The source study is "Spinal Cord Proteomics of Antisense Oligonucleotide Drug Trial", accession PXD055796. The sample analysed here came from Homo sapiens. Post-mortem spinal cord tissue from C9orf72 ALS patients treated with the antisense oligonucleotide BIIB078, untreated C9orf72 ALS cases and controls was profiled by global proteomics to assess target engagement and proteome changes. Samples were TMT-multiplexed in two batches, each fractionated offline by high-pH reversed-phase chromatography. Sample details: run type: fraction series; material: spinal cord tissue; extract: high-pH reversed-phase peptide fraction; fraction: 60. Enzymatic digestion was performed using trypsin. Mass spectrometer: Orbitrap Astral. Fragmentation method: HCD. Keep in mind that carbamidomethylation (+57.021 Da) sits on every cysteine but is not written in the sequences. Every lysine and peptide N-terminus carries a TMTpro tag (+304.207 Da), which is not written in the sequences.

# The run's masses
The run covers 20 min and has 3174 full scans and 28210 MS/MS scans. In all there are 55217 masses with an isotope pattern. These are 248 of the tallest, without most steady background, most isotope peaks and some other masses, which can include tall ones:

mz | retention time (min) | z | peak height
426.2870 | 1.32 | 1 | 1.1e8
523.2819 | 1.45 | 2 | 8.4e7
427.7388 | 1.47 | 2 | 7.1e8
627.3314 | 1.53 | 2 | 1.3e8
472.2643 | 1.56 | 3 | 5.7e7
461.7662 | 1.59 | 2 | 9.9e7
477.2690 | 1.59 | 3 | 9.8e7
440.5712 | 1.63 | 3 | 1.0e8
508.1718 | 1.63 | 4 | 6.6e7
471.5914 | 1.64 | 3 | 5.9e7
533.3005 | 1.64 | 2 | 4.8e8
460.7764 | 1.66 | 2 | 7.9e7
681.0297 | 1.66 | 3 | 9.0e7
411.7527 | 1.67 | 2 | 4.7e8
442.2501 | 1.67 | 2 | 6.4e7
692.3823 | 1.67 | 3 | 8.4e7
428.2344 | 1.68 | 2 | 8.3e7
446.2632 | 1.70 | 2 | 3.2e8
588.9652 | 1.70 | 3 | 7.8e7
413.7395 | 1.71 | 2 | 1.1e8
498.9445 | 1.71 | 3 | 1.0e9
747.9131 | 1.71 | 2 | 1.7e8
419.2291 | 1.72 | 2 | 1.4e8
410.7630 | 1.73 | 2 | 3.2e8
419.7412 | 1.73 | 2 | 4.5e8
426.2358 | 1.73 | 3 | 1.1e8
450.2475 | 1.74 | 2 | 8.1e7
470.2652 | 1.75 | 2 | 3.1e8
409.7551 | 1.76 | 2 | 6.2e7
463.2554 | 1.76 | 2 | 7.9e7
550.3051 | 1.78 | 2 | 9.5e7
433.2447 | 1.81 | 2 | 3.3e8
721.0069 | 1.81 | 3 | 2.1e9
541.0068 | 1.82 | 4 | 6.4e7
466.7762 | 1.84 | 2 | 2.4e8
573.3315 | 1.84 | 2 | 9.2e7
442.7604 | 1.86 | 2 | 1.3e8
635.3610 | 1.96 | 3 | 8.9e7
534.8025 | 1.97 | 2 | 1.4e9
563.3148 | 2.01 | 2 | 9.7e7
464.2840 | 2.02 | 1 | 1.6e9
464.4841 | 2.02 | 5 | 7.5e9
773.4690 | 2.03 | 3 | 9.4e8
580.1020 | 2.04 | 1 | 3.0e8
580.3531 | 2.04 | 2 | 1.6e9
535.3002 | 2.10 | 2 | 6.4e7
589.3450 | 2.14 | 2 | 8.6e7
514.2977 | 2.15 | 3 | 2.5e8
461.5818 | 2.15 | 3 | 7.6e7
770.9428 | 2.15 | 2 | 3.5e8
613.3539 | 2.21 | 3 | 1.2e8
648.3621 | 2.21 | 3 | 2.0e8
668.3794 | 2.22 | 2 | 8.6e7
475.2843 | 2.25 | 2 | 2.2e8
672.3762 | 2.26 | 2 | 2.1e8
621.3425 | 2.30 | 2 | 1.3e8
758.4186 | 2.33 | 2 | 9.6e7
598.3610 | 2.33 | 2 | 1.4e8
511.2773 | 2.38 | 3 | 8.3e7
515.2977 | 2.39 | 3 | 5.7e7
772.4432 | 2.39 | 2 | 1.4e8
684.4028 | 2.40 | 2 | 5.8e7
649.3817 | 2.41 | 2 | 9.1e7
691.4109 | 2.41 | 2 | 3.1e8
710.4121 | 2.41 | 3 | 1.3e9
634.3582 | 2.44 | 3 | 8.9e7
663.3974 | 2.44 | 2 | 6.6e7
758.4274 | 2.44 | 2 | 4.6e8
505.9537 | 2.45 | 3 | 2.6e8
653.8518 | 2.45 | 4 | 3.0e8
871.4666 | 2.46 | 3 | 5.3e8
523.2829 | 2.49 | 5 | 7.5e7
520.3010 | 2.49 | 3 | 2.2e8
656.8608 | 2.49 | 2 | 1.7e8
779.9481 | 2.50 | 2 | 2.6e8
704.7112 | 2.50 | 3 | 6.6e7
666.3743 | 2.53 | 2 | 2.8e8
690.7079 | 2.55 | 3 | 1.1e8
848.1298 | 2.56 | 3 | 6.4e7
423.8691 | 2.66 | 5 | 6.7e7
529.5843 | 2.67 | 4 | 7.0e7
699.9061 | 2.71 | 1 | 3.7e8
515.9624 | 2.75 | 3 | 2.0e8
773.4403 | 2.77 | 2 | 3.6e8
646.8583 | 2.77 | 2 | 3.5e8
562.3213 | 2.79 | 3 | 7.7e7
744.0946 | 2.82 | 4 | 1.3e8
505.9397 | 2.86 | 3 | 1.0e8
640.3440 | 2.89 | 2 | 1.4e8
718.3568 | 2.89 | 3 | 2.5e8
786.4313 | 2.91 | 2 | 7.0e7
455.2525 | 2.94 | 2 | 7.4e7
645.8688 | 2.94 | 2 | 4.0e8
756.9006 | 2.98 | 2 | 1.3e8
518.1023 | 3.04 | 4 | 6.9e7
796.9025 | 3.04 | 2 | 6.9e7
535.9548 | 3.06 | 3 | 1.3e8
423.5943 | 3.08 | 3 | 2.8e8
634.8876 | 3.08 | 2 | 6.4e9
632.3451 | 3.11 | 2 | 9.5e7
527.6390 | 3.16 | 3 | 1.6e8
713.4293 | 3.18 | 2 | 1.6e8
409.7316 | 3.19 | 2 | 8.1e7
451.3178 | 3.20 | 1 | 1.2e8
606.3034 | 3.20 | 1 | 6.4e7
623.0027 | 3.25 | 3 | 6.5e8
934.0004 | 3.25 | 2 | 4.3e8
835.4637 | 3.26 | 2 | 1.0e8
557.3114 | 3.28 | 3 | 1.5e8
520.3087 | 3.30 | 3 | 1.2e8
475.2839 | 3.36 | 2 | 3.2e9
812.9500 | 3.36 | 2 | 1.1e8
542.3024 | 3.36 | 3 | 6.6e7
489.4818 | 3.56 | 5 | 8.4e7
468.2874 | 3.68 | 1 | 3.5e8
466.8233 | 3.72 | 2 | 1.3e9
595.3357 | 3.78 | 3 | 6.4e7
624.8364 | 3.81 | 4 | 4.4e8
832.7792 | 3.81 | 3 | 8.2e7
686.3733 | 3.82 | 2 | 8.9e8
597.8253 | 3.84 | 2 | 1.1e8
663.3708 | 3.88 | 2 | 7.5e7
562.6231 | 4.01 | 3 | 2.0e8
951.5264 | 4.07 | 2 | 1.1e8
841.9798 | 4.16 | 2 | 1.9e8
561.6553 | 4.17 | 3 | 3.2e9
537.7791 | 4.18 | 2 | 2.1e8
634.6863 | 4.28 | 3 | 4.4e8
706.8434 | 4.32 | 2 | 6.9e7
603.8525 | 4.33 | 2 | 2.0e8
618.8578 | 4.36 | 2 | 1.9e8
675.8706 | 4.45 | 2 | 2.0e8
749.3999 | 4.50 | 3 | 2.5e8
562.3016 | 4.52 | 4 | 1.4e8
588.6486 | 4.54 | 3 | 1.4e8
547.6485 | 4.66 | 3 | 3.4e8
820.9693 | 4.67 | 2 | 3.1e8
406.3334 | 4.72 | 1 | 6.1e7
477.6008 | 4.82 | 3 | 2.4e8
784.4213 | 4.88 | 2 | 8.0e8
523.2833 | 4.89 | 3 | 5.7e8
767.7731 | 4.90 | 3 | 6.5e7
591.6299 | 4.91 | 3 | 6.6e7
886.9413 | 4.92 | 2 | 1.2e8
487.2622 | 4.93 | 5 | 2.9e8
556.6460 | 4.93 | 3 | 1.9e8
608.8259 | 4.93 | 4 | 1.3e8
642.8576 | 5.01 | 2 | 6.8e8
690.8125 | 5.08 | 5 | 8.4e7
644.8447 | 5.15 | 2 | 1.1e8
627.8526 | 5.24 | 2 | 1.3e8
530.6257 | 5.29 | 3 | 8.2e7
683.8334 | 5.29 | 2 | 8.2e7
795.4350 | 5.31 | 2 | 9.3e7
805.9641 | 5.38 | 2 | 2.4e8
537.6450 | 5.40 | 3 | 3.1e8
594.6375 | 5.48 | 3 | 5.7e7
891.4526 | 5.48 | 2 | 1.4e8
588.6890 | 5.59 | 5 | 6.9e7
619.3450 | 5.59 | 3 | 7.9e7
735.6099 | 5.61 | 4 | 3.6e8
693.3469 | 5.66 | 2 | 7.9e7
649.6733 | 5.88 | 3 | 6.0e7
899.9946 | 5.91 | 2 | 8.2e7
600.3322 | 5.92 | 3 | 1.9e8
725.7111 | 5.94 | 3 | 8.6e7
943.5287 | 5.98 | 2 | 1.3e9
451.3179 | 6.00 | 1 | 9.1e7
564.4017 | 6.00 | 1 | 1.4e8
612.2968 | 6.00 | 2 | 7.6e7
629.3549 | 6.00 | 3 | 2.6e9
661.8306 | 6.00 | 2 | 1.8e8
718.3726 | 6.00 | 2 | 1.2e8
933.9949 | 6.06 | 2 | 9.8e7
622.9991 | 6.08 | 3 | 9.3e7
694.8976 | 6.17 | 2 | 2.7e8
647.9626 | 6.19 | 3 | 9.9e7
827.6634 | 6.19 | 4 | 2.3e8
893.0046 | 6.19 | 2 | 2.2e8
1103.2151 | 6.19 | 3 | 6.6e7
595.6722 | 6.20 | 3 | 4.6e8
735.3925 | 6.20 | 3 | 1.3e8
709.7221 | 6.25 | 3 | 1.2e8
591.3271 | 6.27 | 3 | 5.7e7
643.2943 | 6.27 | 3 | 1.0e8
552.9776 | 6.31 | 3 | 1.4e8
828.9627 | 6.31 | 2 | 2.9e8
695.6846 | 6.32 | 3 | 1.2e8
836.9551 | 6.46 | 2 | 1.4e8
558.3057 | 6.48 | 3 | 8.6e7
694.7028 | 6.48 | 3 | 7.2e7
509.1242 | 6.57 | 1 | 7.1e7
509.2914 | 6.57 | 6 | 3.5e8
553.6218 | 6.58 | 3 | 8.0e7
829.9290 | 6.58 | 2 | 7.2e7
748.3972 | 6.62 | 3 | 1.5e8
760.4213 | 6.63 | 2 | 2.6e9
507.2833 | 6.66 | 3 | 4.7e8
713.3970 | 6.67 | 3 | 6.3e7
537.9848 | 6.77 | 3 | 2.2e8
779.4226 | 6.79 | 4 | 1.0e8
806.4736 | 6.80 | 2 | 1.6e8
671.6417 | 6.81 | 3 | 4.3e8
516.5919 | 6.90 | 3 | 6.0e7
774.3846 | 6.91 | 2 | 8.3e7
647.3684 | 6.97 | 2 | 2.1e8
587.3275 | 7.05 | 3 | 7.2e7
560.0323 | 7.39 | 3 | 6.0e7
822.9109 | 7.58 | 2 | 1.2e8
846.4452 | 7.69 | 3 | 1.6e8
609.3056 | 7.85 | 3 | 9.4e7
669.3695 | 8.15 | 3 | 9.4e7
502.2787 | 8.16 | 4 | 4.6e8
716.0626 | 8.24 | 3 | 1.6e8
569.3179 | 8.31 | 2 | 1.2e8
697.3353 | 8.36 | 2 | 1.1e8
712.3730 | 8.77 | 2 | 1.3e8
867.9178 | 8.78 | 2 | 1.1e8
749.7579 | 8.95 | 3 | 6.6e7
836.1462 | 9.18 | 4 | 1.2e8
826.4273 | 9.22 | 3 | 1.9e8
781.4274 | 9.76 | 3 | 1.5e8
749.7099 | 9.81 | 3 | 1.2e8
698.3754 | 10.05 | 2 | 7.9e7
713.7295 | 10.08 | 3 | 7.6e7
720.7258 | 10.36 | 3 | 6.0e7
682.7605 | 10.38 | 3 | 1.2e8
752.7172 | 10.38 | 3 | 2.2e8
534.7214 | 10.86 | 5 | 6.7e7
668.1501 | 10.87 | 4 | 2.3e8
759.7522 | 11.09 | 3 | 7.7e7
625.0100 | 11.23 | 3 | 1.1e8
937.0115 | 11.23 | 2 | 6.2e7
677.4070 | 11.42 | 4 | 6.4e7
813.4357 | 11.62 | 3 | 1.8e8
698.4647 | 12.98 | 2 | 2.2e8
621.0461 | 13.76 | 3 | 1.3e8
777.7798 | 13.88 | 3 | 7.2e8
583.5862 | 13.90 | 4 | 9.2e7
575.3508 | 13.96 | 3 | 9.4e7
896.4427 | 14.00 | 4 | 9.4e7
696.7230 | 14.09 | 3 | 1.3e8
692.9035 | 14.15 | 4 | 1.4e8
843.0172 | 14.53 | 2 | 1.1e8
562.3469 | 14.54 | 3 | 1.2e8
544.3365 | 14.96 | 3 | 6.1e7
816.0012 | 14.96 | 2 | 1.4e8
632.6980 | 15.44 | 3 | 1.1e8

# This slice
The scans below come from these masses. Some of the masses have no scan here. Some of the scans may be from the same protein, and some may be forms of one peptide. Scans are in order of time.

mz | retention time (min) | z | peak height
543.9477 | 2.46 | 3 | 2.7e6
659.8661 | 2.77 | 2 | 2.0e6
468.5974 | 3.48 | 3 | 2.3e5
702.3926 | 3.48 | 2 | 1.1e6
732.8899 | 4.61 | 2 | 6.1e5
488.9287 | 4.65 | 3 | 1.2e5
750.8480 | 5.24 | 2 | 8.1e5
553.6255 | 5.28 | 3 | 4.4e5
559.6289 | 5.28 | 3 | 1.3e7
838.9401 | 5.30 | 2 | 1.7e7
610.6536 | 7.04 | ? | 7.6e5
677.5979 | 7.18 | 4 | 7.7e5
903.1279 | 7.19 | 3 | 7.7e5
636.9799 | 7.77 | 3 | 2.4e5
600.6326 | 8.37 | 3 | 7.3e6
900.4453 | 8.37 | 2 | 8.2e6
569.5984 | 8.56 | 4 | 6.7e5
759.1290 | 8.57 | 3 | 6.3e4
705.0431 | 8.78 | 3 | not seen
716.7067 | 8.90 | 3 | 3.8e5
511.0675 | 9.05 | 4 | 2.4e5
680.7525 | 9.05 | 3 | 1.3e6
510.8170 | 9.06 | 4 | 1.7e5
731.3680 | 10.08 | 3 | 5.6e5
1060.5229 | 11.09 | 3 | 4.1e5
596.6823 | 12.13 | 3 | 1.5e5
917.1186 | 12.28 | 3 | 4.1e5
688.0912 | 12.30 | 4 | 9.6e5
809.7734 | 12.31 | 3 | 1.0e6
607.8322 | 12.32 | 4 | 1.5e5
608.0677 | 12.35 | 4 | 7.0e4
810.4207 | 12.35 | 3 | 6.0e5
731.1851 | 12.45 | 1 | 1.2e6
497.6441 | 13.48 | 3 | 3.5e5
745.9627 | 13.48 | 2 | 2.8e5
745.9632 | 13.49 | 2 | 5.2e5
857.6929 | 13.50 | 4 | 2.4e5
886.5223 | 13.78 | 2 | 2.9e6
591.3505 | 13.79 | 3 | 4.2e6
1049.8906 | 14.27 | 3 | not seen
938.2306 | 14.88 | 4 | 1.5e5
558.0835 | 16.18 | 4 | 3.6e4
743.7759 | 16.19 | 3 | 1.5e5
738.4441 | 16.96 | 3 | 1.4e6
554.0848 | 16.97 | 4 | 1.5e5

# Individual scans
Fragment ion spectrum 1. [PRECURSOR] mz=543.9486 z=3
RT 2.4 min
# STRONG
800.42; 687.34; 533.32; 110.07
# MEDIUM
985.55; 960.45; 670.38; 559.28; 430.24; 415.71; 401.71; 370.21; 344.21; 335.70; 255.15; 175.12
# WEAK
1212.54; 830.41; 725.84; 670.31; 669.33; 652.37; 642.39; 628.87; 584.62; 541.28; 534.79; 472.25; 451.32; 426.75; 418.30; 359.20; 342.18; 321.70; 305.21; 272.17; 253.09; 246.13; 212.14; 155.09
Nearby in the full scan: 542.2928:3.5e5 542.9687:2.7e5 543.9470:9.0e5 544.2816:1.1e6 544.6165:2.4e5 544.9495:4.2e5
Assignment: LDHCLQEASPR
Certainty: high
Source protein: GH3 domain-containing protein (GHDC, Q8N2G8)
Peak labels: Imm-H = 110.07; y1 = 175.12; internal-DH = 253.09; y2-NH3 = 255.15; y2 = 272.17; cleaved tag = 305.21; b3(2+) = 335.70; y3-NH3 = 342.18; y3 = 359.20; b4(2+) = 415.71; b1 = 418.30; y4 = 430.24; b5(2+) = 472.25; b2 = 533.32; y5-H2O = 541.28; y5 = 559.28; a3 = 642.39; b3-H2O = 652.37; y6-H2O = 669.33; y6-NH3 = 670.31; b3 = 670.38; y6 = 687.34; y7 = 800.42; b4 = 830.41; y8 = 960.45; y10 = 1212.54

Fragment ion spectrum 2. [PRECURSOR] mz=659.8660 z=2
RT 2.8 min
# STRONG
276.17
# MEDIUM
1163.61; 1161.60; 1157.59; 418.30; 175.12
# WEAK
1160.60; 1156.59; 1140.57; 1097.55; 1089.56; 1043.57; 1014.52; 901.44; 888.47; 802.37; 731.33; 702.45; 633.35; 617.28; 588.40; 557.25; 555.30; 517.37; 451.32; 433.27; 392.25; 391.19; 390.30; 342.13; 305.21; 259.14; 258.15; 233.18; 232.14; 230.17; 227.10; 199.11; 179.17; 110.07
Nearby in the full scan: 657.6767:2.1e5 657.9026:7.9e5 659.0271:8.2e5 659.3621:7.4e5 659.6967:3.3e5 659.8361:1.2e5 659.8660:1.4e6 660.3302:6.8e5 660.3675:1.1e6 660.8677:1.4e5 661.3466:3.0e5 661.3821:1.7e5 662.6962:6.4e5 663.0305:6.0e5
Assignment: IVANPEDTR
Certainty: high
Source protein: Small ribosomal subunit protein uS15m (MRPS15, P82914)
Peak labels: y1 = 175.12; internal-PE-CO = 199.11; internal-PE = 227.10; y2-H2O = 258.15; y2-NH3 = 259.14; y2 = 276.17; cleaved tag = 305.21; internal-PED = 342.13; a1 = 390.30; y3 = 391.19; b1 = 418.30; b2 = 517.37; b3 = 588.40; y5 = 617.28; b4 = 702.45; y6 = 731.33; y7 = 802.37; y8 = 901.44; b7 = 1043.57

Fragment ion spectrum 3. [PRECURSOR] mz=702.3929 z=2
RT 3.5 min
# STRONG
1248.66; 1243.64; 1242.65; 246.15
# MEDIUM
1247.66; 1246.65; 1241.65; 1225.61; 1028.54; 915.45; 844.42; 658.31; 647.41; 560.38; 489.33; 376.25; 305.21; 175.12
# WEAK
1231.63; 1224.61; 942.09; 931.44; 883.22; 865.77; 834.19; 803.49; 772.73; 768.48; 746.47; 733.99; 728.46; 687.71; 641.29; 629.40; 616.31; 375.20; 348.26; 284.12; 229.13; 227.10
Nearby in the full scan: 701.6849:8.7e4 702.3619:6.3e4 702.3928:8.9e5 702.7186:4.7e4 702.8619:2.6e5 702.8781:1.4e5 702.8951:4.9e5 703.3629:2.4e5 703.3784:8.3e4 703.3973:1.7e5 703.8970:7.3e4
Assignment: ALASVGPEEAR
Certainty: high
Source protein: Inositol-trisphosphate 3-kinase B (ITPKB, P27987)
Peak labels: y1 = 175.12; y2-NH3 = 229.13; y2 = 246.15; internal-GPE = 284.12; cleaved tag = 305.21; a1 = 348.26; y3 = 375.20; b1 = 376.25; b2 = 489.33; b3 = 560.38; b4-H2O = 629.40; y6-NH3 = 641.29; b4 = 647.41; y6 = 658.31; b5-H2O = 728.46; b5 = 746.47; b6 = 803.49; y8 = 844.42; y9 = 915.45; y10 = 1028.54

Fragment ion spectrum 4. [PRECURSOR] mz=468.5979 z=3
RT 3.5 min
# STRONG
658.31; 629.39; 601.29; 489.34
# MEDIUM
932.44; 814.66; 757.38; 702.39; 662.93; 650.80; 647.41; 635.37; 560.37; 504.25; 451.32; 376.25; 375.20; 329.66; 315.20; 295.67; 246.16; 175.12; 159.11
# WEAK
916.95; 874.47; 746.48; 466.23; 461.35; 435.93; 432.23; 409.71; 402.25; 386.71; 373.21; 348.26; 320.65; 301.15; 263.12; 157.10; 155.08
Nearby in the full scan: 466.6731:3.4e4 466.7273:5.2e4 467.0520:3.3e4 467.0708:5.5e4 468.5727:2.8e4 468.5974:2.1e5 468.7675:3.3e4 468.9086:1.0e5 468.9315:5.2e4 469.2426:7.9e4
Same neutral mass as scan 3, in a different charge state and at about the same time. Recurring here: scan 3's b2, b3, b4, b5, y1, y2, y3 and y6.
Assignment: ALASVGPEEAR
Certainty: high
Source protein: Inositol-trisphosphate 3-kinase B (ITPKB, P27987)
Peak labels: internal-GP = 155.08; y1 = 175.12; y2 = 246.16; y5(2+) = 301.15; y6-H2O(2+) = 320.65; y6(2+) = 329.66; a1 = 348.26; y3 = 375.20; b1 = 376.25; b2 = 489.34; y4 = 504.25; b3 = 560.37; y5 = 601.29; b4-H2O = 629.39; b4 = 647.41; y6 = 658.31; prec(2+) = 702.39; b5 = 746.48; y7 = 757.38

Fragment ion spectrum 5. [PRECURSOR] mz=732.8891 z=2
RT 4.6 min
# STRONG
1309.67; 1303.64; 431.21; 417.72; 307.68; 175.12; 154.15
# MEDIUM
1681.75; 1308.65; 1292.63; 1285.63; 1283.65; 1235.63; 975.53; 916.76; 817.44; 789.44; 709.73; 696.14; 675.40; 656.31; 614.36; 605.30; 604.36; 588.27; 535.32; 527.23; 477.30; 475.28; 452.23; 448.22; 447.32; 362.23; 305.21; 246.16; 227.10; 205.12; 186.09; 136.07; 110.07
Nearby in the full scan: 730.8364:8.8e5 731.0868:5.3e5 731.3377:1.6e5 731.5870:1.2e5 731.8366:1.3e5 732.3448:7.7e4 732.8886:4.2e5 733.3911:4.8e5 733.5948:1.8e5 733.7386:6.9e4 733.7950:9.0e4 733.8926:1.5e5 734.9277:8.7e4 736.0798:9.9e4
Assignment: GLEANAPAFDR
Certainty: high
Source protein: Synaptojanin-2 (SYNJ2, O15056)
Peak labels: y1 = 175.12; cleaved tag = 305.21; b1 = 362.23; y8(2+) = 431.21; a2 = 447.32; y5-NH3 = 588.27; b3 = 604.36; y5 = 605.30; b4 = 675.40; b5 = 789.44

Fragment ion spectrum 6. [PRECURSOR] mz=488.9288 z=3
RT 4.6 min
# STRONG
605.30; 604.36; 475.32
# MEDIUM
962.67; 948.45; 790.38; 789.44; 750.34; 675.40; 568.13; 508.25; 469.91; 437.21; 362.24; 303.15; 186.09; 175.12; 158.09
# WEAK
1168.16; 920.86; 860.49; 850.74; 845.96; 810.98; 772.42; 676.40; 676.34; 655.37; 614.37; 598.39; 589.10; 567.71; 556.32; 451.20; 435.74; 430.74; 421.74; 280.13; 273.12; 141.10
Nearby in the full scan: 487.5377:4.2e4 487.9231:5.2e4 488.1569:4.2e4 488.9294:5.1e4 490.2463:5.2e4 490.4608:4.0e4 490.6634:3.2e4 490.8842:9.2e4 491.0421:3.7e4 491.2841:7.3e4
The same neutral mass as scan 5, in a different charge state and at about the same time. The peaks in common include that scan's b1, b3, b4, b5, y1 and y5.
Assignment: GLEANAPAFDR
Certainty: high
Source protein: Synaptojanin-2 (SYNJ2, O15056)
Peak labels: y1-NH3 = 158.09; y1 = 175.12; internal-AN = 186.09; y2-NH3 = 273.12; y5(2+) = 303.15; b1 = 362.24; y3 = 437.21; b2 = 475.32; y4 = 508.25; b3 = 604.36; y5 = 605.30; b4 = 675.40; y6 = 676.34; b5-NH3 = 772.42; b5 = 789.44; y7 = 790.38; b6 = 860.49

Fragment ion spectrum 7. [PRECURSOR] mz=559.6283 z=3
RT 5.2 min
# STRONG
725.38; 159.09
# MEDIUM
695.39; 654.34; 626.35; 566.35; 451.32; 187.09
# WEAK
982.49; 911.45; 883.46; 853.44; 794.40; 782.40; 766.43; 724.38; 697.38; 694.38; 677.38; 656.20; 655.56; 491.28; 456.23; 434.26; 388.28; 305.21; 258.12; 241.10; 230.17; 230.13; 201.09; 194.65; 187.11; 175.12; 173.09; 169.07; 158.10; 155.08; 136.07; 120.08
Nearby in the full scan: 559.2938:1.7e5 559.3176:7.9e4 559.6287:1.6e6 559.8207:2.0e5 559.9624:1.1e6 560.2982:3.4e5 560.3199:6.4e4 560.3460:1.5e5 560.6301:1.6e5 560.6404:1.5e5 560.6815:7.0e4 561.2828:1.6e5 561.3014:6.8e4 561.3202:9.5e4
Assignment: EGYAWAEDK
Certainty: high
Source protein: RNA-splicing ligase RtcB homolog (RTCB, Q9Y3I0)
Peak labels: Imm-Y = 136.07; Imm-W = 159.09; internal-AE-CO = 173.09; internal-AE = 201.09; internal-AW-CO = 230.13; internal-AW = 258.12; cleaved tag = 305.21; b1 = 434.26; y1 = 451.32; b2 = 491.28; y2 = 566.35; a3 = 626.35; b3 = 654.34; y3-H2O = 677.38; y3 = 695.39; a4 = 697.38; b4 = 725.38; y4 = 766.43; a5 = 883.46; b5 = 911.45; b6 = 982.49

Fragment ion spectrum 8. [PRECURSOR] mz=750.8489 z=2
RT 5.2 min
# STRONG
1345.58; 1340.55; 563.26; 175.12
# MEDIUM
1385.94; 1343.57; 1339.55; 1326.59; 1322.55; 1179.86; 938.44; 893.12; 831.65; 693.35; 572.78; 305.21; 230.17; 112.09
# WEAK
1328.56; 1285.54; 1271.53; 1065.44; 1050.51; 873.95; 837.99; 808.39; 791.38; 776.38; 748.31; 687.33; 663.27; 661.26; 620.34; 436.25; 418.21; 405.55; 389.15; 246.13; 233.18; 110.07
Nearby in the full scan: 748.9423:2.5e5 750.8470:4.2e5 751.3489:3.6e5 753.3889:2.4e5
Assignment: MNCLDCLDR
Certainty: high
Source protein: Synaptojanin-2 (SYNJ2, O15056)
Peak labels: Imm-R-NH3 = 112.09; y1 = 175.12; cleaved tag = 305.21; b1 = 436.25; y4 = 563.26; y5-NH3 = 661.26; y6 = 791.38; b5 = 938.44; y8 = 1065.44; b8 = 1326.59

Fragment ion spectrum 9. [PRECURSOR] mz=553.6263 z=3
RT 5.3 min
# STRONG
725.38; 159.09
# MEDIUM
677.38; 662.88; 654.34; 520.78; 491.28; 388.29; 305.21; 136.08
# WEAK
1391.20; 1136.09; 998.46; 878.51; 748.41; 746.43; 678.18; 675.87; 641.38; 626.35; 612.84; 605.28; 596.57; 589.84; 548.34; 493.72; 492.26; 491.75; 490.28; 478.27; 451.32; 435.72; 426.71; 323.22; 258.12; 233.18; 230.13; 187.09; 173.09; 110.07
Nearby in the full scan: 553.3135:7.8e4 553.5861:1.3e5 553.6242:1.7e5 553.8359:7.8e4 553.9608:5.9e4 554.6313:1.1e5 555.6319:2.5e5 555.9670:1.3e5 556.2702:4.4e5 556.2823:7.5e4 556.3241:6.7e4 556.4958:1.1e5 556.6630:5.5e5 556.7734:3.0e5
Compared with scan 7, the neutral mass is about 18.01 Da lighter. Shared peaks include scan 7's b2, b3, b4 and y1. Shifted by that mass: that scan's y2 to 548.34, y3 to 677.38, y4 to 748.41.
Assignment: EGYAWAED[Dehydrated]K
Certainty: medium
Alternative assignments: EGYAWAE[Dehydrated]DK (very low)
Source protein: RNA-splicing ligase RtcB homolog (RTCB, Q9Y3I0)
Peak labels, taking the likeliest candidate: Imm-Y = 136.08; Imm-W = 159.09; internal-AW-CO = 230.13; internal-AW = 258.12; cleaved tag = 305.21; y1 = 451.32; b2 = 491.28; y2 = 548.34; a3 = 626.35; b3 = 654.34; y3 = 677.38; b4 = 725.38; y4 = 748.41

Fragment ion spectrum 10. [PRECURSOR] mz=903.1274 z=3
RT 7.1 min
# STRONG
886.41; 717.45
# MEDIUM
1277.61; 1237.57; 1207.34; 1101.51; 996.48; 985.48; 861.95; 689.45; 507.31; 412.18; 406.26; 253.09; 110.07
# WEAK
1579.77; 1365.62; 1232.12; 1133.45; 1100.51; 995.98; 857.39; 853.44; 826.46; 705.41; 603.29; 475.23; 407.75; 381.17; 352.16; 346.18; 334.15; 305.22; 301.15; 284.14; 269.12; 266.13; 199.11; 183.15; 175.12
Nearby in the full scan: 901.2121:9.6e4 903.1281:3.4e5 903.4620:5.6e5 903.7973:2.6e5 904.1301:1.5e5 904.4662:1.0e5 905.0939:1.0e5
Assignment: TTPLPEGQTLQHDVPWQEGNR
Certainty: high
Source protein: Inositol-trisphosphate 3-kinase B (ITPKB, P27987)
Peak labels: Imm-H = 110.07; y1 = 175.12; internal-TP = 199.11; internal-HD = 253.09; internal-QH = 266.13; internal-PW = 284.14; cleaved tag = 305.22; y3 = 346.18; internal-HDV = 352.16; b1 = 406.26; internal-PEGQ = 412.18; y4 = 475.23; b2 = 507.31; y5 = 603.29; a4 = 689.45; b4 = 717.45; b13-NH3(2+) = 853.44; b13(2+) = 861.95; y7 = 886.41; y8 = 985.48; y17(2+) = 995.98; y17(2+)+i = 996.48; y9 = 1100.51; y9+i = 1101.51; y10 = 1237.57; y11 = 1365.62; y13 = 1579.77

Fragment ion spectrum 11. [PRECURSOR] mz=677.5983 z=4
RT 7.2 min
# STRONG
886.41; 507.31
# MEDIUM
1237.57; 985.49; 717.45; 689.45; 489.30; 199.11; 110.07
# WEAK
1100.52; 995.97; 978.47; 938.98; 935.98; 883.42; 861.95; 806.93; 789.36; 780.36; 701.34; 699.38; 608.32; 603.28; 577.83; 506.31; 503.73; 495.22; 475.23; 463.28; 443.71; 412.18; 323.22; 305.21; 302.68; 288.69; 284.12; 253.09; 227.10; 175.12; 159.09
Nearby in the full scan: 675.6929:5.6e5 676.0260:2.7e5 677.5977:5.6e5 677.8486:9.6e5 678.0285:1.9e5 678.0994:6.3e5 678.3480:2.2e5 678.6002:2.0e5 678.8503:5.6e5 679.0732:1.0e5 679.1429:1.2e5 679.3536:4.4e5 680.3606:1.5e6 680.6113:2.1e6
The same neutral mass as scan 10, at another charge and at about the same time. Shared peaks include that scan's y1, y4, y5, y7, y8, y9, y10 and y17(2+).
Assignment: TTPLPEGQTLQHDVPWQEGNR
Certainty: high
Source protein: Inositol-trisphosphate 3-kinase B (ITPKB, P27987)
Peak labels: Imm-H = 110.07; Imm-W = 159.09; y1 = 175.12; internal-TP = 199.11; internal-PE = 227.10; internal-HD = 253.09; internal-PEG = 284.12; cleaved tag = 305.21; internal-PEGQ = 412.18; y7(2+) = 443.71; y4 = 475.23; b2-H2O = 489.30; b2 = 507.31; y5 = 603.28; a4 = 689.45; b4 = 717.45; y6 = 789.36; b13(2+) = 861.95; y7 = 886.41; y8 = 985.49; y17(2+) = 995.97; y9 = 1100.52; y10 = 1237.57

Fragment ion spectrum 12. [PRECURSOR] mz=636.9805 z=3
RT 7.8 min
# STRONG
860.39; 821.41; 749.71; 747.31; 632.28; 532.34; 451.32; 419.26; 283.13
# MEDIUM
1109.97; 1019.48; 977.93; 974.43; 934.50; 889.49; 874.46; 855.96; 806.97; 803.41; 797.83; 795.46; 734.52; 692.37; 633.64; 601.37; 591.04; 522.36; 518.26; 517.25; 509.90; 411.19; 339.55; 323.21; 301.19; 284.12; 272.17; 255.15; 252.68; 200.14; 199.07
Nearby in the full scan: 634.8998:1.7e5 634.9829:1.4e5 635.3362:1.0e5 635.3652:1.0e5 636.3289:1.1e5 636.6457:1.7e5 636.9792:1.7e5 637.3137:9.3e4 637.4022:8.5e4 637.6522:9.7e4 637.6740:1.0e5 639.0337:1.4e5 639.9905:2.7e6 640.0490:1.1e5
Assignment: NLCEININ[Deamidated]DNMPR at M+1
Certainty: fairly high
Source protein: WD repeat-containing protein 91 (WDR91, A4D1P6)
Peak labels: y2-NH3 = 255.15; y2 = 272.17; b1 = 419.26; y4 = 517.25; y4+i = 518.26; b2 = 532.34; y5 = 632.28; b3 = 692.37; y6 = 747.31; b4-H2O = 803.41; b4 = 821.41; y7 = 860.39; b5 = 934.50; y8 = 974.43

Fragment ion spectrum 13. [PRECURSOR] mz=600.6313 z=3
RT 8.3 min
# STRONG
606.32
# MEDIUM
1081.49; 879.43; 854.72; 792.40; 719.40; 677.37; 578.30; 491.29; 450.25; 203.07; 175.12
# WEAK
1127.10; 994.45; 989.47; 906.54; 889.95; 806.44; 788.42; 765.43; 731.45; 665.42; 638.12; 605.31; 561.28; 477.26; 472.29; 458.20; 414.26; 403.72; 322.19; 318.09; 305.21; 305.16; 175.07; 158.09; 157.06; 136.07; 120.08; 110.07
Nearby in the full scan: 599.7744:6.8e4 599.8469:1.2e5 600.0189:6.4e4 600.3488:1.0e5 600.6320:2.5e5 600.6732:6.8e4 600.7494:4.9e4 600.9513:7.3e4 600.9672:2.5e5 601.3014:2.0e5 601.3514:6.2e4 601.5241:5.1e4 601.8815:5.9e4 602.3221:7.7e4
Assignment: WDISDSDVQQFR
Certainty: high
Source protein: Collagen alpha-1(XIV) chain (COL14A1, Q05707)
Peak labels: Imm-F = 120.08; y1-NH3 = 158.09; internal-SD-CO = 175.07; y1 = 175.12; internal-SD = 203.07; y2-NH3 = 305.16; cleaved tag = 305.21; internal-DSD = 318.09; y2 = 322.19; y3 = 450.25; b1 = 491.29; y4-NH3 = 561.28; y4 = 578.30; b2 = 606.32; y5 = 677.37; b3 = 719.40; b4-H2O = 788.42; y6 = 792.40; b4 = 806.44; y7 = 879.43; y8 = 994.45; y9 = 1081.49

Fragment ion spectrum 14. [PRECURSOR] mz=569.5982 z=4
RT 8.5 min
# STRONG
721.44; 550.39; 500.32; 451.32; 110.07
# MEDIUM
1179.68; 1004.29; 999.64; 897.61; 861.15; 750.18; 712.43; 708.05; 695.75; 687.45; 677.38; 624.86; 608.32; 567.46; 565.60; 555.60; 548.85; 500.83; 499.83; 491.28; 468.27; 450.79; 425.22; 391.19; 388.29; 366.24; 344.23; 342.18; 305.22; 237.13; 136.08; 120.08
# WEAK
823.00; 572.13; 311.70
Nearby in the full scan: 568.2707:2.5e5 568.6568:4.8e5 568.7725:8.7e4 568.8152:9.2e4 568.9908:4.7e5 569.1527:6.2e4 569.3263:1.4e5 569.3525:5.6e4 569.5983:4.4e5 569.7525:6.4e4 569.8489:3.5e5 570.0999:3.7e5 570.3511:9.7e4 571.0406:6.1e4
Assignment: YKVPPFTFHVK
Certainty: high
Source protein: Caveolae-associated protein 1 (CAVIN1, Q6NZI2)
Peak labels: Imm-H = 110.07; Imm-F = 120.08; Imm-Y = 136.08; internal-HV = 237.13; cleaved tag = 305.22; internal-PPF = 342.18; y3(2+) = 344.23; b2(2+) = 450.79; y1 = 451.32; b1 = 468.27; b3(2+) = 500.32; b4(2+) = 548.85; y2 = 550.39; y3 = 687.45; b7-H2O(2+) = 712.43; b7(2+) = 721.44; b3 = 999.64; y7 = 1179.68

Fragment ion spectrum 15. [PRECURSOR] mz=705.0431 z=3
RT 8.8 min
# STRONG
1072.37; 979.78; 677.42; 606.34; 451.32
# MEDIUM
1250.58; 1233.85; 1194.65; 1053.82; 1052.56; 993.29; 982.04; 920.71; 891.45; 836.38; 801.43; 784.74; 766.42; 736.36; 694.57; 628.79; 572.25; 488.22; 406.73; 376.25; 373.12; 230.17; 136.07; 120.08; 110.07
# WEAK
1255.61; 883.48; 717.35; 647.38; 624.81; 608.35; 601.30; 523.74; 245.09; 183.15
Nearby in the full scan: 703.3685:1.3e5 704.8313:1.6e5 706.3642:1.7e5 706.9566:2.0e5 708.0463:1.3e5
Assignment: unassigned

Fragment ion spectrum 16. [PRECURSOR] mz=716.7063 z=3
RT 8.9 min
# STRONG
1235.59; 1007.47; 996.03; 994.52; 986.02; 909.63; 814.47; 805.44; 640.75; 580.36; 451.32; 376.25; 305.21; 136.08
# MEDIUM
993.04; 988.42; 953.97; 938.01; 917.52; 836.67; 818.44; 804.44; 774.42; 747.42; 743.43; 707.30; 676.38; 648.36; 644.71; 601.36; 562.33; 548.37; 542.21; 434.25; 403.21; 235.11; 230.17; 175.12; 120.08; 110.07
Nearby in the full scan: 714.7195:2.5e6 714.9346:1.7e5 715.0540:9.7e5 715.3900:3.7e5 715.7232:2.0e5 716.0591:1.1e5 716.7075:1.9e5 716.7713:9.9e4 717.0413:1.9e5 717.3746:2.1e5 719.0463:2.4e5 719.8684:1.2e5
Assignment: AWNESDLDVAYEK
Certainty: high
Source protein: RelA-associated inhibitor (PPP1R13L, Q8WUF5)
Peak labels: Imm-Y = 136.08; cleaved tag = 305.21; b1 = 376.25; y1 = 451.32; b2 = 562.33; y2 = 580.36; b3 = 676.38; y3 = 743.43; y4 = 814.47; b6 = 1007.47; b8 = 1235.59

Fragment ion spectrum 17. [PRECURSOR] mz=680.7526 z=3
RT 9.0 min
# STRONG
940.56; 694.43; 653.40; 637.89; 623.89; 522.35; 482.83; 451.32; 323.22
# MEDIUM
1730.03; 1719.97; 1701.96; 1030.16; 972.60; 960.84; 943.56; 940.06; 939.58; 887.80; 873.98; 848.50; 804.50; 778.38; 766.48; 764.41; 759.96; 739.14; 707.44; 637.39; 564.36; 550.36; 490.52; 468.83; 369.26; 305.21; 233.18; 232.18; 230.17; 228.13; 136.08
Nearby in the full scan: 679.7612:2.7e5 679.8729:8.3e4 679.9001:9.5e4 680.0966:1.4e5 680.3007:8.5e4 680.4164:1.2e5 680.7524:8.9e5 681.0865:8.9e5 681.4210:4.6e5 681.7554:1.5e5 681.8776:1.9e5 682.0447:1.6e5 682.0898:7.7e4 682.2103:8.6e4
Assignment: KVQYFLMAK
Certainty: high
Source protein: Laforin (EPM2A, O95278)
Peak labels: Imm-Y = 136.08; cleaved tag = 305.21; b1(2+) = 369.26; y1 = 451.32; b3(2+) = 482.83; y2 = 522.35; b4(2+) = 564.36; b5(2+) = 637.89; y3 = 653.40; b6(2+) = 694.43; b7(2+) = 759.96; y4 = 766.48

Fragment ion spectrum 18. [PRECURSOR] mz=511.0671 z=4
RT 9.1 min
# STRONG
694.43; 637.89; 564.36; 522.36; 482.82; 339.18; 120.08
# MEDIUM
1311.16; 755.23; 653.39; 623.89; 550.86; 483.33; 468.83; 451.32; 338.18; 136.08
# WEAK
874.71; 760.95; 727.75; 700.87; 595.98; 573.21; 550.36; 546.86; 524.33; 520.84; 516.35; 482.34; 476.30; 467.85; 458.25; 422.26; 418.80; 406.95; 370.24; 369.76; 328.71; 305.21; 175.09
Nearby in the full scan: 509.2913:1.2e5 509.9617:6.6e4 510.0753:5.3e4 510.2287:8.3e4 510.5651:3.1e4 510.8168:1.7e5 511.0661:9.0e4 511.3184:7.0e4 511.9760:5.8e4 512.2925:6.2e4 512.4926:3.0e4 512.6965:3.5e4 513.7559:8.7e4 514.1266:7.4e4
Assignment: KVQYFLMAK at M+1
Certainty: high
Source protein: Laforin (EPM2A, O95278)
Peak labels: Imm-F = 120.08; Imm-Y = 136.08; cleaved tag = 305.21; y1 = 451.32; b3(2+) = 482.82; y2 = 522.36; b4(2+) = 564.36; b5(2+) = 637.89; y3 = 653.39; b6(2+) = 694.43

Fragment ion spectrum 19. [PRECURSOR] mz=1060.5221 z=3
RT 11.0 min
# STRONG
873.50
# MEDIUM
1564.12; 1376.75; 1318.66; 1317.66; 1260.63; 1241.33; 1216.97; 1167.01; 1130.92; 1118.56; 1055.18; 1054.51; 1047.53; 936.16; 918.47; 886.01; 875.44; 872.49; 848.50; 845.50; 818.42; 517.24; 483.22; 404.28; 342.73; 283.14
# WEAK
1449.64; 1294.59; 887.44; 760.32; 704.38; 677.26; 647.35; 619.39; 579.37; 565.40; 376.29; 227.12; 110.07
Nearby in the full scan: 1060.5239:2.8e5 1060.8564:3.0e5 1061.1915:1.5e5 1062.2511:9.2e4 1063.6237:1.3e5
Assignment: VGDSPIPGAGAYADDTAGAAAATGNGDILMR
Certainty: fairly high
Source protein: N(4)-(beta-N-acetylglucosaminyl)-L-asparaginase (AGA, P20933)
Peak labels: internal-PGAG = 283.14; a1 = 376.29; b1 = 404.28; internal-PGAGAY = 517.24; y5 = 647.35; y6 = 704.38; y7 = 818.42; a6 = 845.50; b6 = 873.50; y8 = 875.44; y10 = 1047.53; prec-H2O(3+) = 1054.51; y11 = 1118.56; y13 = 1260.63; y14 = 1317.66; y14+i = 1318.66

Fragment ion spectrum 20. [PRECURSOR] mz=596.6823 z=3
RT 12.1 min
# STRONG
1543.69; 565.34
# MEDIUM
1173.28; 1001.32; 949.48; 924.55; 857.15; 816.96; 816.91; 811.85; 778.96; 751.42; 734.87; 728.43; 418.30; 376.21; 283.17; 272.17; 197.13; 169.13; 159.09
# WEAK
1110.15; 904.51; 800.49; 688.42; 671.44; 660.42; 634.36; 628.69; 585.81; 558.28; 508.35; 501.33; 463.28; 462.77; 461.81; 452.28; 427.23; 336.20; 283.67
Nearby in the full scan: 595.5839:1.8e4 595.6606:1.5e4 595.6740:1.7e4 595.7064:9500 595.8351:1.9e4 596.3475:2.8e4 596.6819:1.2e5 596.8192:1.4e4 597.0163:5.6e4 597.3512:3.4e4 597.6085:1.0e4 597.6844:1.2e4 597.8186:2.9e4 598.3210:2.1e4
Assignment: LM[Oxidation]WIPVYGGK
Certainty: high
Source protein: Collagen alpha-1(XIV) chain (COL14A1, Q05707)
Peak labels: Imm-W = 159.09; b1 = 418.30; y6(2+) = 462.77; y2 = 508.35; b2 = 565.34; y4 = 728.43; b3 = 751.42; y6 = 924.55

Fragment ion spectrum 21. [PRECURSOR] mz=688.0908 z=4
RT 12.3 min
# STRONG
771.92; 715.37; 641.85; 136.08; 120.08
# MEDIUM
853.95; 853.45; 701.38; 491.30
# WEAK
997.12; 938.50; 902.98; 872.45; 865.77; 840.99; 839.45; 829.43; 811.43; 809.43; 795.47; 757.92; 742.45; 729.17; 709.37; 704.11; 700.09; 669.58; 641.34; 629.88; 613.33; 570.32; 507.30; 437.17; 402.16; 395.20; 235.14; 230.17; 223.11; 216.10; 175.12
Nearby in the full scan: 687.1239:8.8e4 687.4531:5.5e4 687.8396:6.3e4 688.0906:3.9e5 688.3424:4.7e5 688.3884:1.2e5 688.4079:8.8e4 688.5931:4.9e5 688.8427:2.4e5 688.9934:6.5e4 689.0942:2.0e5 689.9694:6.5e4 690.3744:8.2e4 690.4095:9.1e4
Assignment: EKDEDGFLYVAYSGENTFG
Certainty: high
Source protein: Gamma-aminobutyric acid receptor-associated protein-like 2 (GABARAPL2, P60520)
Peak labels: Imm-F = 120.08; Imm-Y = 136.08; internal-NT = 216.10; y2 = 223.11; internal-GENT = 402.16; internal-YSGE = 437.17; b3(2+) = 491.30; b5(2+) = 613.33; b6(2+) = 641.85; b7(2+) = 715.37; b8(2+) = 771.92; b9(2+) = 853.45; b9(2+)+i = 853.95; b10(2+) = 902.98; b11(2+) = 938.50

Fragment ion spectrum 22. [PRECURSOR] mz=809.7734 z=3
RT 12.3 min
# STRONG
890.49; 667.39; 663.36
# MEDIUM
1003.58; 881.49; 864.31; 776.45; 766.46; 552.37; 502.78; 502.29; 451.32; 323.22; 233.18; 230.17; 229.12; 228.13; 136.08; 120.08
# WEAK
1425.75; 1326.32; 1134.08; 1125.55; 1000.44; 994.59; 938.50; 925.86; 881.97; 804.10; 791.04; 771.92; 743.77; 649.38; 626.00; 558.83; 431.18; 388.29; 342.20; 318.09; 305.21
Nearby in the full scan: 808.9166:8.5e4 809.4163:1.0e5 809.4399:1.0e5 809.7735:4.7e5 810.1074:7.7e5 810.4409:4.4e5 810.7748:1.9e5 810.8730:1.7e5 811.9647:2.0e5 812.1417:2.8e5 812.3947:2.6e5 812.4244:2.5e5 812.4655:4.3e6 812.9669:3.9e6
Assignment: TAGELNLLDSDLDVDTK
Certainty: high
Source protein: Synaptojanin-2 (SYNJ2, O15056)
Peak labels: internal-LN = 228.13; internal-LD = 229.12; cleaved tag = 305.21; internal-DSD = 318.09; internal-LLD = 342.20; internal-LDSD = 431.18; y1 = 451.32; y2 = 552.37; y3-H2O = 649.38; b4 = 663.36; y3 = 667.39; y4 = 766.46; b5 = 776.45; prec-NH3(3+) = 804.10; y5 = 881.49; b6 = 890.49; y14-H2O(2+) = 938.50; y6 = 994.59; b7 = 1003.58

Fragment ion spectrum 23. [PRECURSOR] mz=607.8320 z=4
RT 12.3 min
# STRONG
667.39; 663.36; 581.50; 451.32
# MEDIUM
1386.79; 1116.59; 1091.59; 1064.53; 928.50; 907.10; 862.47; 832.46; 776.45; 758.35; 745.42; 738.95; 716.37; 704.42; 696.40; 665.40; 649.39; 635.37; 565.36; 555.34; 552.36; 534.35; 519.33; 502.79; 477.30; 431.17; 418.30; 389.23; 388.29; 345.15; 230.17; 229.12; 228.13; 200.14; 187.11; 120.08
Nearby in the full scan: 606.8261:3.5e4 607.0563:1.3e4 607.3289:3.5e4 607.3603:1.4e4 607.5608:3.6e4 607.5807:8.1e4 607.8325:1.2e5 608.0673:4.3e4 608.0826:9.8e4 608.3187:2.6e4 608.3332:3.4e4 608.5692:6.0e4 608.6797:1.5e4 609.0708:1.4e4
Assignment: TAGELNLLDSDLDVDTK at M+1
Certainty: fairly high
Source protein: Synaptojanin-2 (SYNJ2, O15056)
Peak labels: internal-LDSD = 431.17; y1 = 451.32; b2 = 477.30; y2-H2O = 534.35; y2 = 552.36; y3-H2O = 649.39; b4 = 663.36; y3 = 667.39; b5 = 776.45; y7-H2O = 1091.59

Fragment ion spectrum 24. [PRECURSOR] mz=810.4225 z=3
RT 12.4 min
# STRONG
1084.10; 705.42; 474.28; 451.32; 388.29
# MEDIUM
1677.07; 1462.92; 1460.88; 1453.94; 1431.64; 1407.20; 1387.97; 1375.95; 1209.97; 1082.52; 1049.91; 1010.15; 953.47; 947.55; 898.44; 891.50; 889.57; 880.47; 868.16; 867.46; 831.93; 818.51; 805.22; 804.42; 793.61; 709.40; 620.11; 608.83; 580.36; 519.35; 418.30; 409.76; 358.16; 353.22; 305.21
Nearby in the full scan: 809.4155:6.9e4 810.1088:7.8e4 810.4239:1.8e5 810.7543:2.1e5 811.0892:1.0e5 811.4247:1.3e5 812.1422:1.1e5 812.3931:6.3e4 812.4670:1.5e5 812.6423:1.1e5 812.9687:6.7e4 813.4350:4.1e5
Assignment: LTWLEASEIEDEEEK
Certainty: high
Source protein: Arf-GAP with Rho-GAP domain, ANK repeat and PH domain-containing protein 1 (ARAP1, Q96P48)
Peak labels: cleaved tag = 305.21; internal-IED = 358.16; b1 = 418.30; y1 = 451.32; b2 = 519.35; y2 = 580.36; b3 = 705.42; y3 = 709.40; prec-H2O(3+) = 804.42; b4 = 818.51; b5 = 947.55; y5 = 953.47; y6 = 1082.52

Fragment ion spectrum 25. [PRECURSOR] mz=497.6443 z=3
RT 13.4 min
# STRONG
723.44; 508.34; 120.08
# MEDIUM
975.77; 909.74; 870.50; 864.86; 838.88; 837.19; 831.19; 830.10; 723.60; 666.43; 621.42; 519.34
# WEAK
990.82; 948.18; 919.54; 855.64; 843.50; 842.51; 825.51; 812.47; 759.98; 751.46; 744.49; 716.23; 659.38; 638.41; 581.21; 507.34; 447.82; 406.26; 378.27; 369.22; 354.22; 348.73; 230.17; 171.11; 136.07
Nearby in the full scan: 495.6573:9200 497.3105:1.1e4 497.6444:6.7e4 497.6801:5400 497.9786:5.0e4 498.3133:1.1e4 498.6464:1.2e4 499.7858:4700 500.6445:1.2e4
Assignment: TLFGFLGK
Certainty: high
Source protein: Serine/arginine-rich splicing factor 11 (SRSF11, Q05519)
Peak labels: Imm-F = 120.08; internal-LG = 171.11; b1 = 406.26; y2 = 508.34; b2 = 519.34; y3 = 621.42; a3 = 638.41; b4 = 723.44; y4-NH3 = 751.46; y5 = 825.51; a5 = 842.51; b5 = 870.50

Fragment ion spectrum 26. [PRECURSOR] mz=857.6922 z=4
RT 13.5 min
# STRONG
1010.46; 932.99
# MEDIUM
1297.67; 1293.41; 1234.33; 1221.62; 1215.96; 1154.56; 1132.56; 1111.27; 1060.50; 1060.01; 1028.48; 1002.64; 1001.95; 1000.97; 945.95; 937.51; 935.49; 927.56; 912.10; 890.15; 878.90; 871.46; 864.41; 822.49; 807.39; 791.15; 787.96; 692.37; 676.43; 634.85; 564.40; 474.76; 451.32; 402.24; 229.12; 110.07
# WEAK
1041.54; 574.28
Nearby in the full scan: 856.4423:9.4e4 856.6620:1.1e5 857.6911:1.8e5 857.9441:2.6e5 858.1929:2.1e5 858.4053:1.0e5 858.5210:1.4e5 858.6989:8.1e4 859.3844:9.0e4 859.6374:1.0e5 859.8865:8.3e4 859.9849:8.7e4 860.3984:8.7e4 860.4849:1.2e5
Assignment: SKDEEADN[Deamidated]DNYEVLFNLEELK
Certainty: medium
Alternative assignments: SKDEEADNDN[Deamidated]YEVLFNLEELK (very low)
Source protein: Prolyl endopeptidase-like (PREPL, Q4J6C6)
Peak labels, taking the likeliest candidate: y1 = 451.32; y2 = 564.40; b6(2+) = 634.85; y3-NH3 = 676.43; b7(2+) = 692.37; b9(2+) = 807.39; y4 = 822.49; b10(2+) = 864.41; b11(2+) = 945.95; b12-NH3(2+) = 1001.95; b12(2+) = 1010.46; b13(2+) = 1060.01

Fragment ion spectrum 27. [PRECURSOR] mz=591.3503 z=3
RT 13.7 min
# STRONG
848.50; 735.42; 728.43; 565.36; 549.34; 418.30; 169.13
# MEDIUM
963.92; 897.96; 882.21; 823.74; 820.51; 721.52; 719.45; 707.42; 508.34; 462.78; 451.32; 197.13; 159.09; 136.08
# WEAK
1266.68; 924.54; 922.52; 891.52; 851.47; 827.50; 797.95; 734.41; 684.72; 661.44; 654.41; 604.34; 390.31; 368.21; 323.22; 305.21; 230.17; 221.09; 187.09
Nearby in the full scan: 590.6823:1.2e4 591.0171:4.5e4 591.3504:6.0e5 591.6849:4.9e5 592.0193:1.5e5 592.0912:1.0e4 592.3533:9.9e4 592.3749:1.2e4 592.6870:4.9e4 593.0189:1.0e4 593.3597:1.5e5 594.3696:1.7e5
Against scan 20, this peptide measures about 16.00 Da lighter. Shared peaks include that scan's b1, y2, y4, y6 and y6(2+). Moved by the same mass: that scan's b2 to 549.34, b3 to 735.42.
Assignment: LMWIPVYGGK
Certainty: high
Source protein: Collagen alpha-1(XIV) chain (COL14A1, Q05707)
Peak labels: Imm-Y = 136.08; Imm-W = 159.09; internal-PV-CO = 169.13; internal-PV = 197.13; internal-YG = 221.09; cleaved tag = 305.21; a1 = 390.31; b1 = 418.30; y1 = 451.32; y6(2+) = 462.78; y2 = 508.34; b2 = 549.34; y3 = 565.36; a3 = 707.42; y4 = 728.43; b3 = 735.42; a4 = 820.51; y5 = 827.50; b4 = 848.50; y6 = 924.54

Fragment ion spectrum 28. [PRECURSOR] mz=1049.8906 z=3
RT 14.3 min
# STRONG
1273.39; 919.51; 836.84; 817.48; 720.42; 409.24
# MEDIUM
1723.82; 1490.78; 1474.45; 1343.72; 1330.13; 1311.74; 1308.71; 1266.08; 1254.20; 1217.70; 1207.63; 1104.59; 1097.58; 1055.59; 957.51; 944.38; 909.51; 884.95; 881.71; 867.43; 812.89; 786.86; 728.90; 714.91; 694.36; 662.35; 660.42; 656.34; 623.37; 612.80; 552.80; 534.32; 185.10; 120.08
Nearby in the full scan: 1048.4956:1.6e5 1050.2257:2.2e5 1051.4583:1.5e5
Assignment: TQASQVQGLGSLEEAVEALDPPGDK
Certainty: fairly high
Source protein: Rho GTPase-activating protein 4 (ARHGAP4, P98171)
Peak labels: y5(2+) = 409.24; b2 = 534.32; y3 = 623.37; y4 = 720.42; y5 = 817.48; y14-H2O(2+) = 884.95; b6 = 919.51; b8 = 1104.59; b9 = 1217.70; b11-H2O = 1343.72

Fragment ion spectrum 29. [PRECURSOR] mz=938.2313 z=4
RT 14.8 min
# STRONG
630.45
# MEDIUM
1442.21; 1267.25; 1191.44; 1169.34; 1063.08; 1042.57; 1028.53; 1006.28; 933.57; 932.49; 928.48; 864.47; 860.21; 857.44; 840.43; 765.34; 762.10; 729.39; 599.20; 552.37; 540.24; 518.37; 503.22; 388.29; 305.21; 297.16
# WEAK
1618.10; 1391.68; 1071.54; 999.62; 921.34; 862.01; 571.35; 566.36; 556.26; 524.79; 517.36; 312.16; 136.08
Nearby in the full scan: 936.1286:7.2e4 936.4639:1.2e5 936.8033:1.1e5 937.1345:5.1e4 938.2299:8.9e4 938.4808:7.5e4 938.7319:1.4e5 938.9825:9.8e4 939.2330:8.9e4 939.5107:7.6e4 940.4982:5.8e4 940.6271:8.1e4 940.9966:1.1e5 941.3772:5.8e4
Assignment: VLLPAQDQEDPEEFYVLSETTLAQPQSLER
Certainty: low
Source protein: UBX domain-containing protein 6 (UBXN6, Q9BZV1), if the peptide is right
Peak labels: Imm-Y = 136.08; internal-PAQ = 297.16; cleaved tag = 305.21; b2 = 517.36; internal-PAQDQ = 540.24; b3 = 630.45; y6 = 729.39; internal-PEEFYV = 765.34; y7-NH3 = 840.43; y7 = 857.44; y8 = 928.48

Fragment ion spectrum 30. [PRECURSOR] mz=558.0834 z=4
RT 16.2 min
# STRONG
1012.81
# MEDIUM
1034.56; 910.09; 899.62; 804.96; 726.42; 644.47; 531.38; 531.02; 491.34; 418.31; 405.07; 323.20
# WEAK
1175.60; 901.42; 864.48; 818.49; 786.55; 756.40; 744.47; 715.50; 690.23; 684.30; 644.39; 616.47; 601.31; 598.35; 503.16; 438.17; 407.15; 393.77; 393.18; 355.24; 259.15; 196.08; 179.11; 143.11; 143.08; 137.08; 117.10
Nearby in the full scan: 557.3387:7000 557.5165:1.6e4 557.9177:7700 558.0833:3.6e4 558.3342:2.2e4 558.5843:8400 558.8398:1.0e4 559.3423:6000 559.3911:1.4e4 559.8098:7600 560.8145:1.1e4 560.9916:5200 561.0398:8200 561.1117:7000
Assignment: LLLAALVQDYVQM[Oxidation]K
Certainty: high
Source protein: Calcitonin (CALCA, P01258) (or a close relative)
Peak labels: internal-AALV = 355.24; b1 = 418.31; b2 = 531.38; y2 = 598.35; a3 = 616.47; b3 = 644.47; b4 = 715.50; y3 = 726.42; b5 = 786.55; b6 = 899.62

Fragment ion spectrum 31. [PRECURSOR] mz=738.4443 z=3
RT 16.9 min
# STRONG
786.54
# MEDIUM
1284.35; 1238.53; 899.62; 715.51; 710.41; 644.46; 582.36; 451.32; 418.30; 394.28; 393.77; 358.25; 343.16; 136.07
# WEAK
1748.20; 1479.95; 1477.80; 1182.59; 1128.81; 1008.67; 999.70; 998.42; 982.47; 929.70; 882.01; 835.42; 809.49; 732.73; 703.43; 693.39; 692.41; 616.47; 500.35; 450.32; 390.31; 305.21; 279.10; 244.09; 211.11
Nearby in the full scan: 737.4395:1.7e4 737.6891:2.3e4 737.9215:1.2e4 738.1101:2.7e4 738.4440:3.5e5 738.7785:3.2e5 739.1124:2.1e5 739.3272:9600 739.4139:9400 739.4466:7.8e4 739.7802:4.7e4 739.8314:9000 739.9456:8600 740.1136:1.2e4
Against scan 30, this peptide measures about 15.99 Da lighter. The peaks in common include that scan's b1, b3, b4, b5 and b6. Moved by the same mass: scan 30's y2 to 582.36, y3 to 710.41.
Assignment: LLLAALVQDYVQMK
Certainty: high
Source protein: Calcitonin (CALCA, P01258) (or a close relative)
Peak labels: Imm-Y = 136.07; internal-QD = 244.09; internal-DY = 279.10; cleaved tag = 305.21; internal-VQD = 343.16; b1 = 418.30; y1 = 451.32; y2 = 582.36; a3 = 616.47; b3 = 644.46; y3-H2O = 692.41; y3-NH3 = 693.39; y3 = 710.41; b4 = 715.51; b5 = 786.54; y4 = 809.49; b6 = 899.62

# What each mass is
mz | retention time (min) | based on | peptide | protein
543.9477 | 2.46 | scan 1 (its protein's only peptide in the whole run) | LDHCLQEASPR | GHDC (rests on one peptide)
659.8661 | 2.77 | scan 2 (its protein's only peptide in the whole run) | IVANPEDTR | MRPS15 (rests on one peptide)
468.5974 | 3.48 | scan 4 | ALASVGPEEAR | ITPKB
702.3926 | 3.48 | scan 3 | ALASVGPEEAR | ITPKB
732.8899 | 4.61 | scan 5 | GLEANAPAFDR | SYNJ2
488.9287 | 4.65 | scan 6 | GLEANAPAFDR | SYNJ2
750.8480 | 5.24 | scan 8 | MNCLDCLDR | SYNJ2
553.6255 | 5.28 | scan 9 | EGYAWAED[Dehydrated]K (site uncertain) | RTCB
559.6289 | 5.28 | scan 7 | EGYAWAEDK | RTCB
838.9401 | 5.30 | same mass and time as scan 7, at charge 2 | EGYAWAEDK | RTCB
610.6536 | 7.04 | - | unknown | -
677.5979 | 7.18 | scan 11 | TTPLPEGQTLQHDVPWQEGNR | ITPKB
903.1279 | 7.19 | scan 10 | TTPLPEGQTLQHDVPWQEGNR | ITPKB
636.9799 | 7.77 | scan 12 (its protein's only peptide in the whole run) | NLCEININ[Deamidated]DNMPR at M+1 | WDR91 (rests on one peptide)
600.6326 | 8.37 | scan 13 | WDISDSDVQQFR | COL14A1
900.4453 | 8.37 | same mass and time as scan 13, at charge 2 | WDISDSDVQQFR | COL14A1
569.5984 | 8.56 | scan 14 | YKVPPFTFHVK | CAVIN1
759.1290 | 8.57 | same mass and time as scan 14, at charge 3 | YKVPPFTFHVK | CAVIN1
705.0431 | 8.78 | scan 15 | unknown | -
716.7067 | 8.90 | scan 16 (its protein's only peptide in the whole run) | AWNESDLDVAYEK | PPP1R13L (rests on one peptide)
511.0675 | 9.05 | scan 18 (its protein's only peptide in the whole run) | KVQYFLMAK at M+1 | EPM2A (rests on one peptide)
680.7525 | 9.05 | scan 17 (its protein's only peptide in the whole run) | KVQYFLMAK | EPM2A (rests on one peptide)
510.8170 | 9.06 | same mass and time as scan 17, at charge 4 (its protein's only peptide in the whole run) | KVQYFLMAK | EPM2A (rests on one peptide)
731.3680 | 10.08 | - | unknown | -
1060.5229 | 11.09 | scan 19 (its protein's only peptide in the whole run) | VGDSPIPGAGAYADDTAGAAAATGNGDILMR | AGA (rests on one peptide)
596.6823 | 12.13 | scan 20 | LM[Oxidation]WIPVYGGK | COL14A1
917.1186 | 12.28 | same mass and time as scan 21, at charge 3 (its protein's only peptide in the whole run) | EKDEDGFLYVAYSGENTFG | GABARAPL2 (rests on one peptide)
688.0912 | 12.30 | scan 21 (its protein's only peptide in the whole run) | EKDEDGFLYVAYSGENTFG | GABARAPL2 (rests on one peptide)
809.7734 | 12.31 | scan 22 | TAGELNLLDSDLDVDTK | SYNJ2
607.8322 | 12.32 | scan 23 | TAGELNLLDSDLDVDTK at M+1 | SYNJ2
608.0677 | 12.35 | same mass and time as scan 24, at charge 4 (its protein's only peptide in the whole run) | LTWLEASEIEDEEEK | ARAP1 (rests on one peptide)
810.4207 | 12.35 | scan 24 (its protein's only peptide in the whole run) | LTWLEASEIEDEEEK | ARAP1 (rests on one peptide)
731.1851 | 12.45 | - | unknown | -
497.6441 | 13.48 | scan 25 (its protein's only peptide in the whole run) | TLFGFLGK | SRSF11 (rests on one peptide)
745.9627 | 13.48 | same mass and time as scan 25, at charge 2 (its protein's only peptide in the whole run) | TLFGFLGK | SRSF11 (rests on one peptide)
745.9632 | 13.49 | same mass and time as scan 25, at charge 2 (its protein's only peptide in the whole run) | TLFGFLGK | SRSF11 (rests on one peptide)
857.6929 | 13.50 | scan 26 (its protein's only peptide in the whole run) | SKDEEADN[Deamidated]DNYEVLFNLEELK (site uncertain) | PREPL (rests on one peptide)
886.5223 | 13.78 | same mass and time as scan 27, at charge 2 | LMWIPVYGGK | COL14A1
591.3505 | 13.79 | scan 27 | LMWIPVYGGK | COL14A1
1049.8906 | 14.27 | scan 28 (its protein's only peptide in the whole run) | TQASQVQGLGSLEEAVEALDPPGDK | ARHGAP4 (rests on one peptide)
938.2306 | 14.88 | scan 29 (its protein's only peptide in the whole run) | VLLPAQDQEDPEEFYVLSETTLAQPQSLER (uncertain) | UBXN6, if the peptide is right (rests on one peptide)
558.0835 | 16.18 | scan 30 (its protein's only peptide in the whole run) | LLLAALVQDYVQM[Oxidation]K | CALCA (or a close relative) (rests on one peptide)
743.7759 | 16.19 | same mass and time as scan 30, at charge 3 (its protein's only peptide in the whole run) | LLLAALVQDYVQM[Oxidation]K | CALCA (or a close relative) (rests on one peptide)
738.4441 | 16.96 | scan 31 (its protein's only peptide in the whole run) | LLLAALVQDYVQMK | CALCA (or a close relative) (rests on one peptide)
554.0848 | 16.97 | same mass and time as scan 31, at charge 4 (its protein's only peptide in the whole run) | LLLAALVQDYVQMK | CALCA (or a close relative) (rests on one peptide)

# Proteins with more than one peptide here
- Scans 3, 4, 10 and 11: 2 peptides of Inositol-trisphosphate 3-kinase B (ITPKB, P27987). These scans cover residues 417-427 and 901-921 of its 946 residues.
- Scans 5, 6, 8, 22 and 23: 3 peptides of Synaptojanin-2 (SYNJ2, O15056). These scans cover residues 276-286, 384-392 and 816-832 of its 1496 residues.
- Scans 13, 20 and 27: 2 peptides of Collagen alpha-1(XIV) chain (COL14A1, Q05707). These scans cover residues 656-665 and 755-766 of its 1796 residues.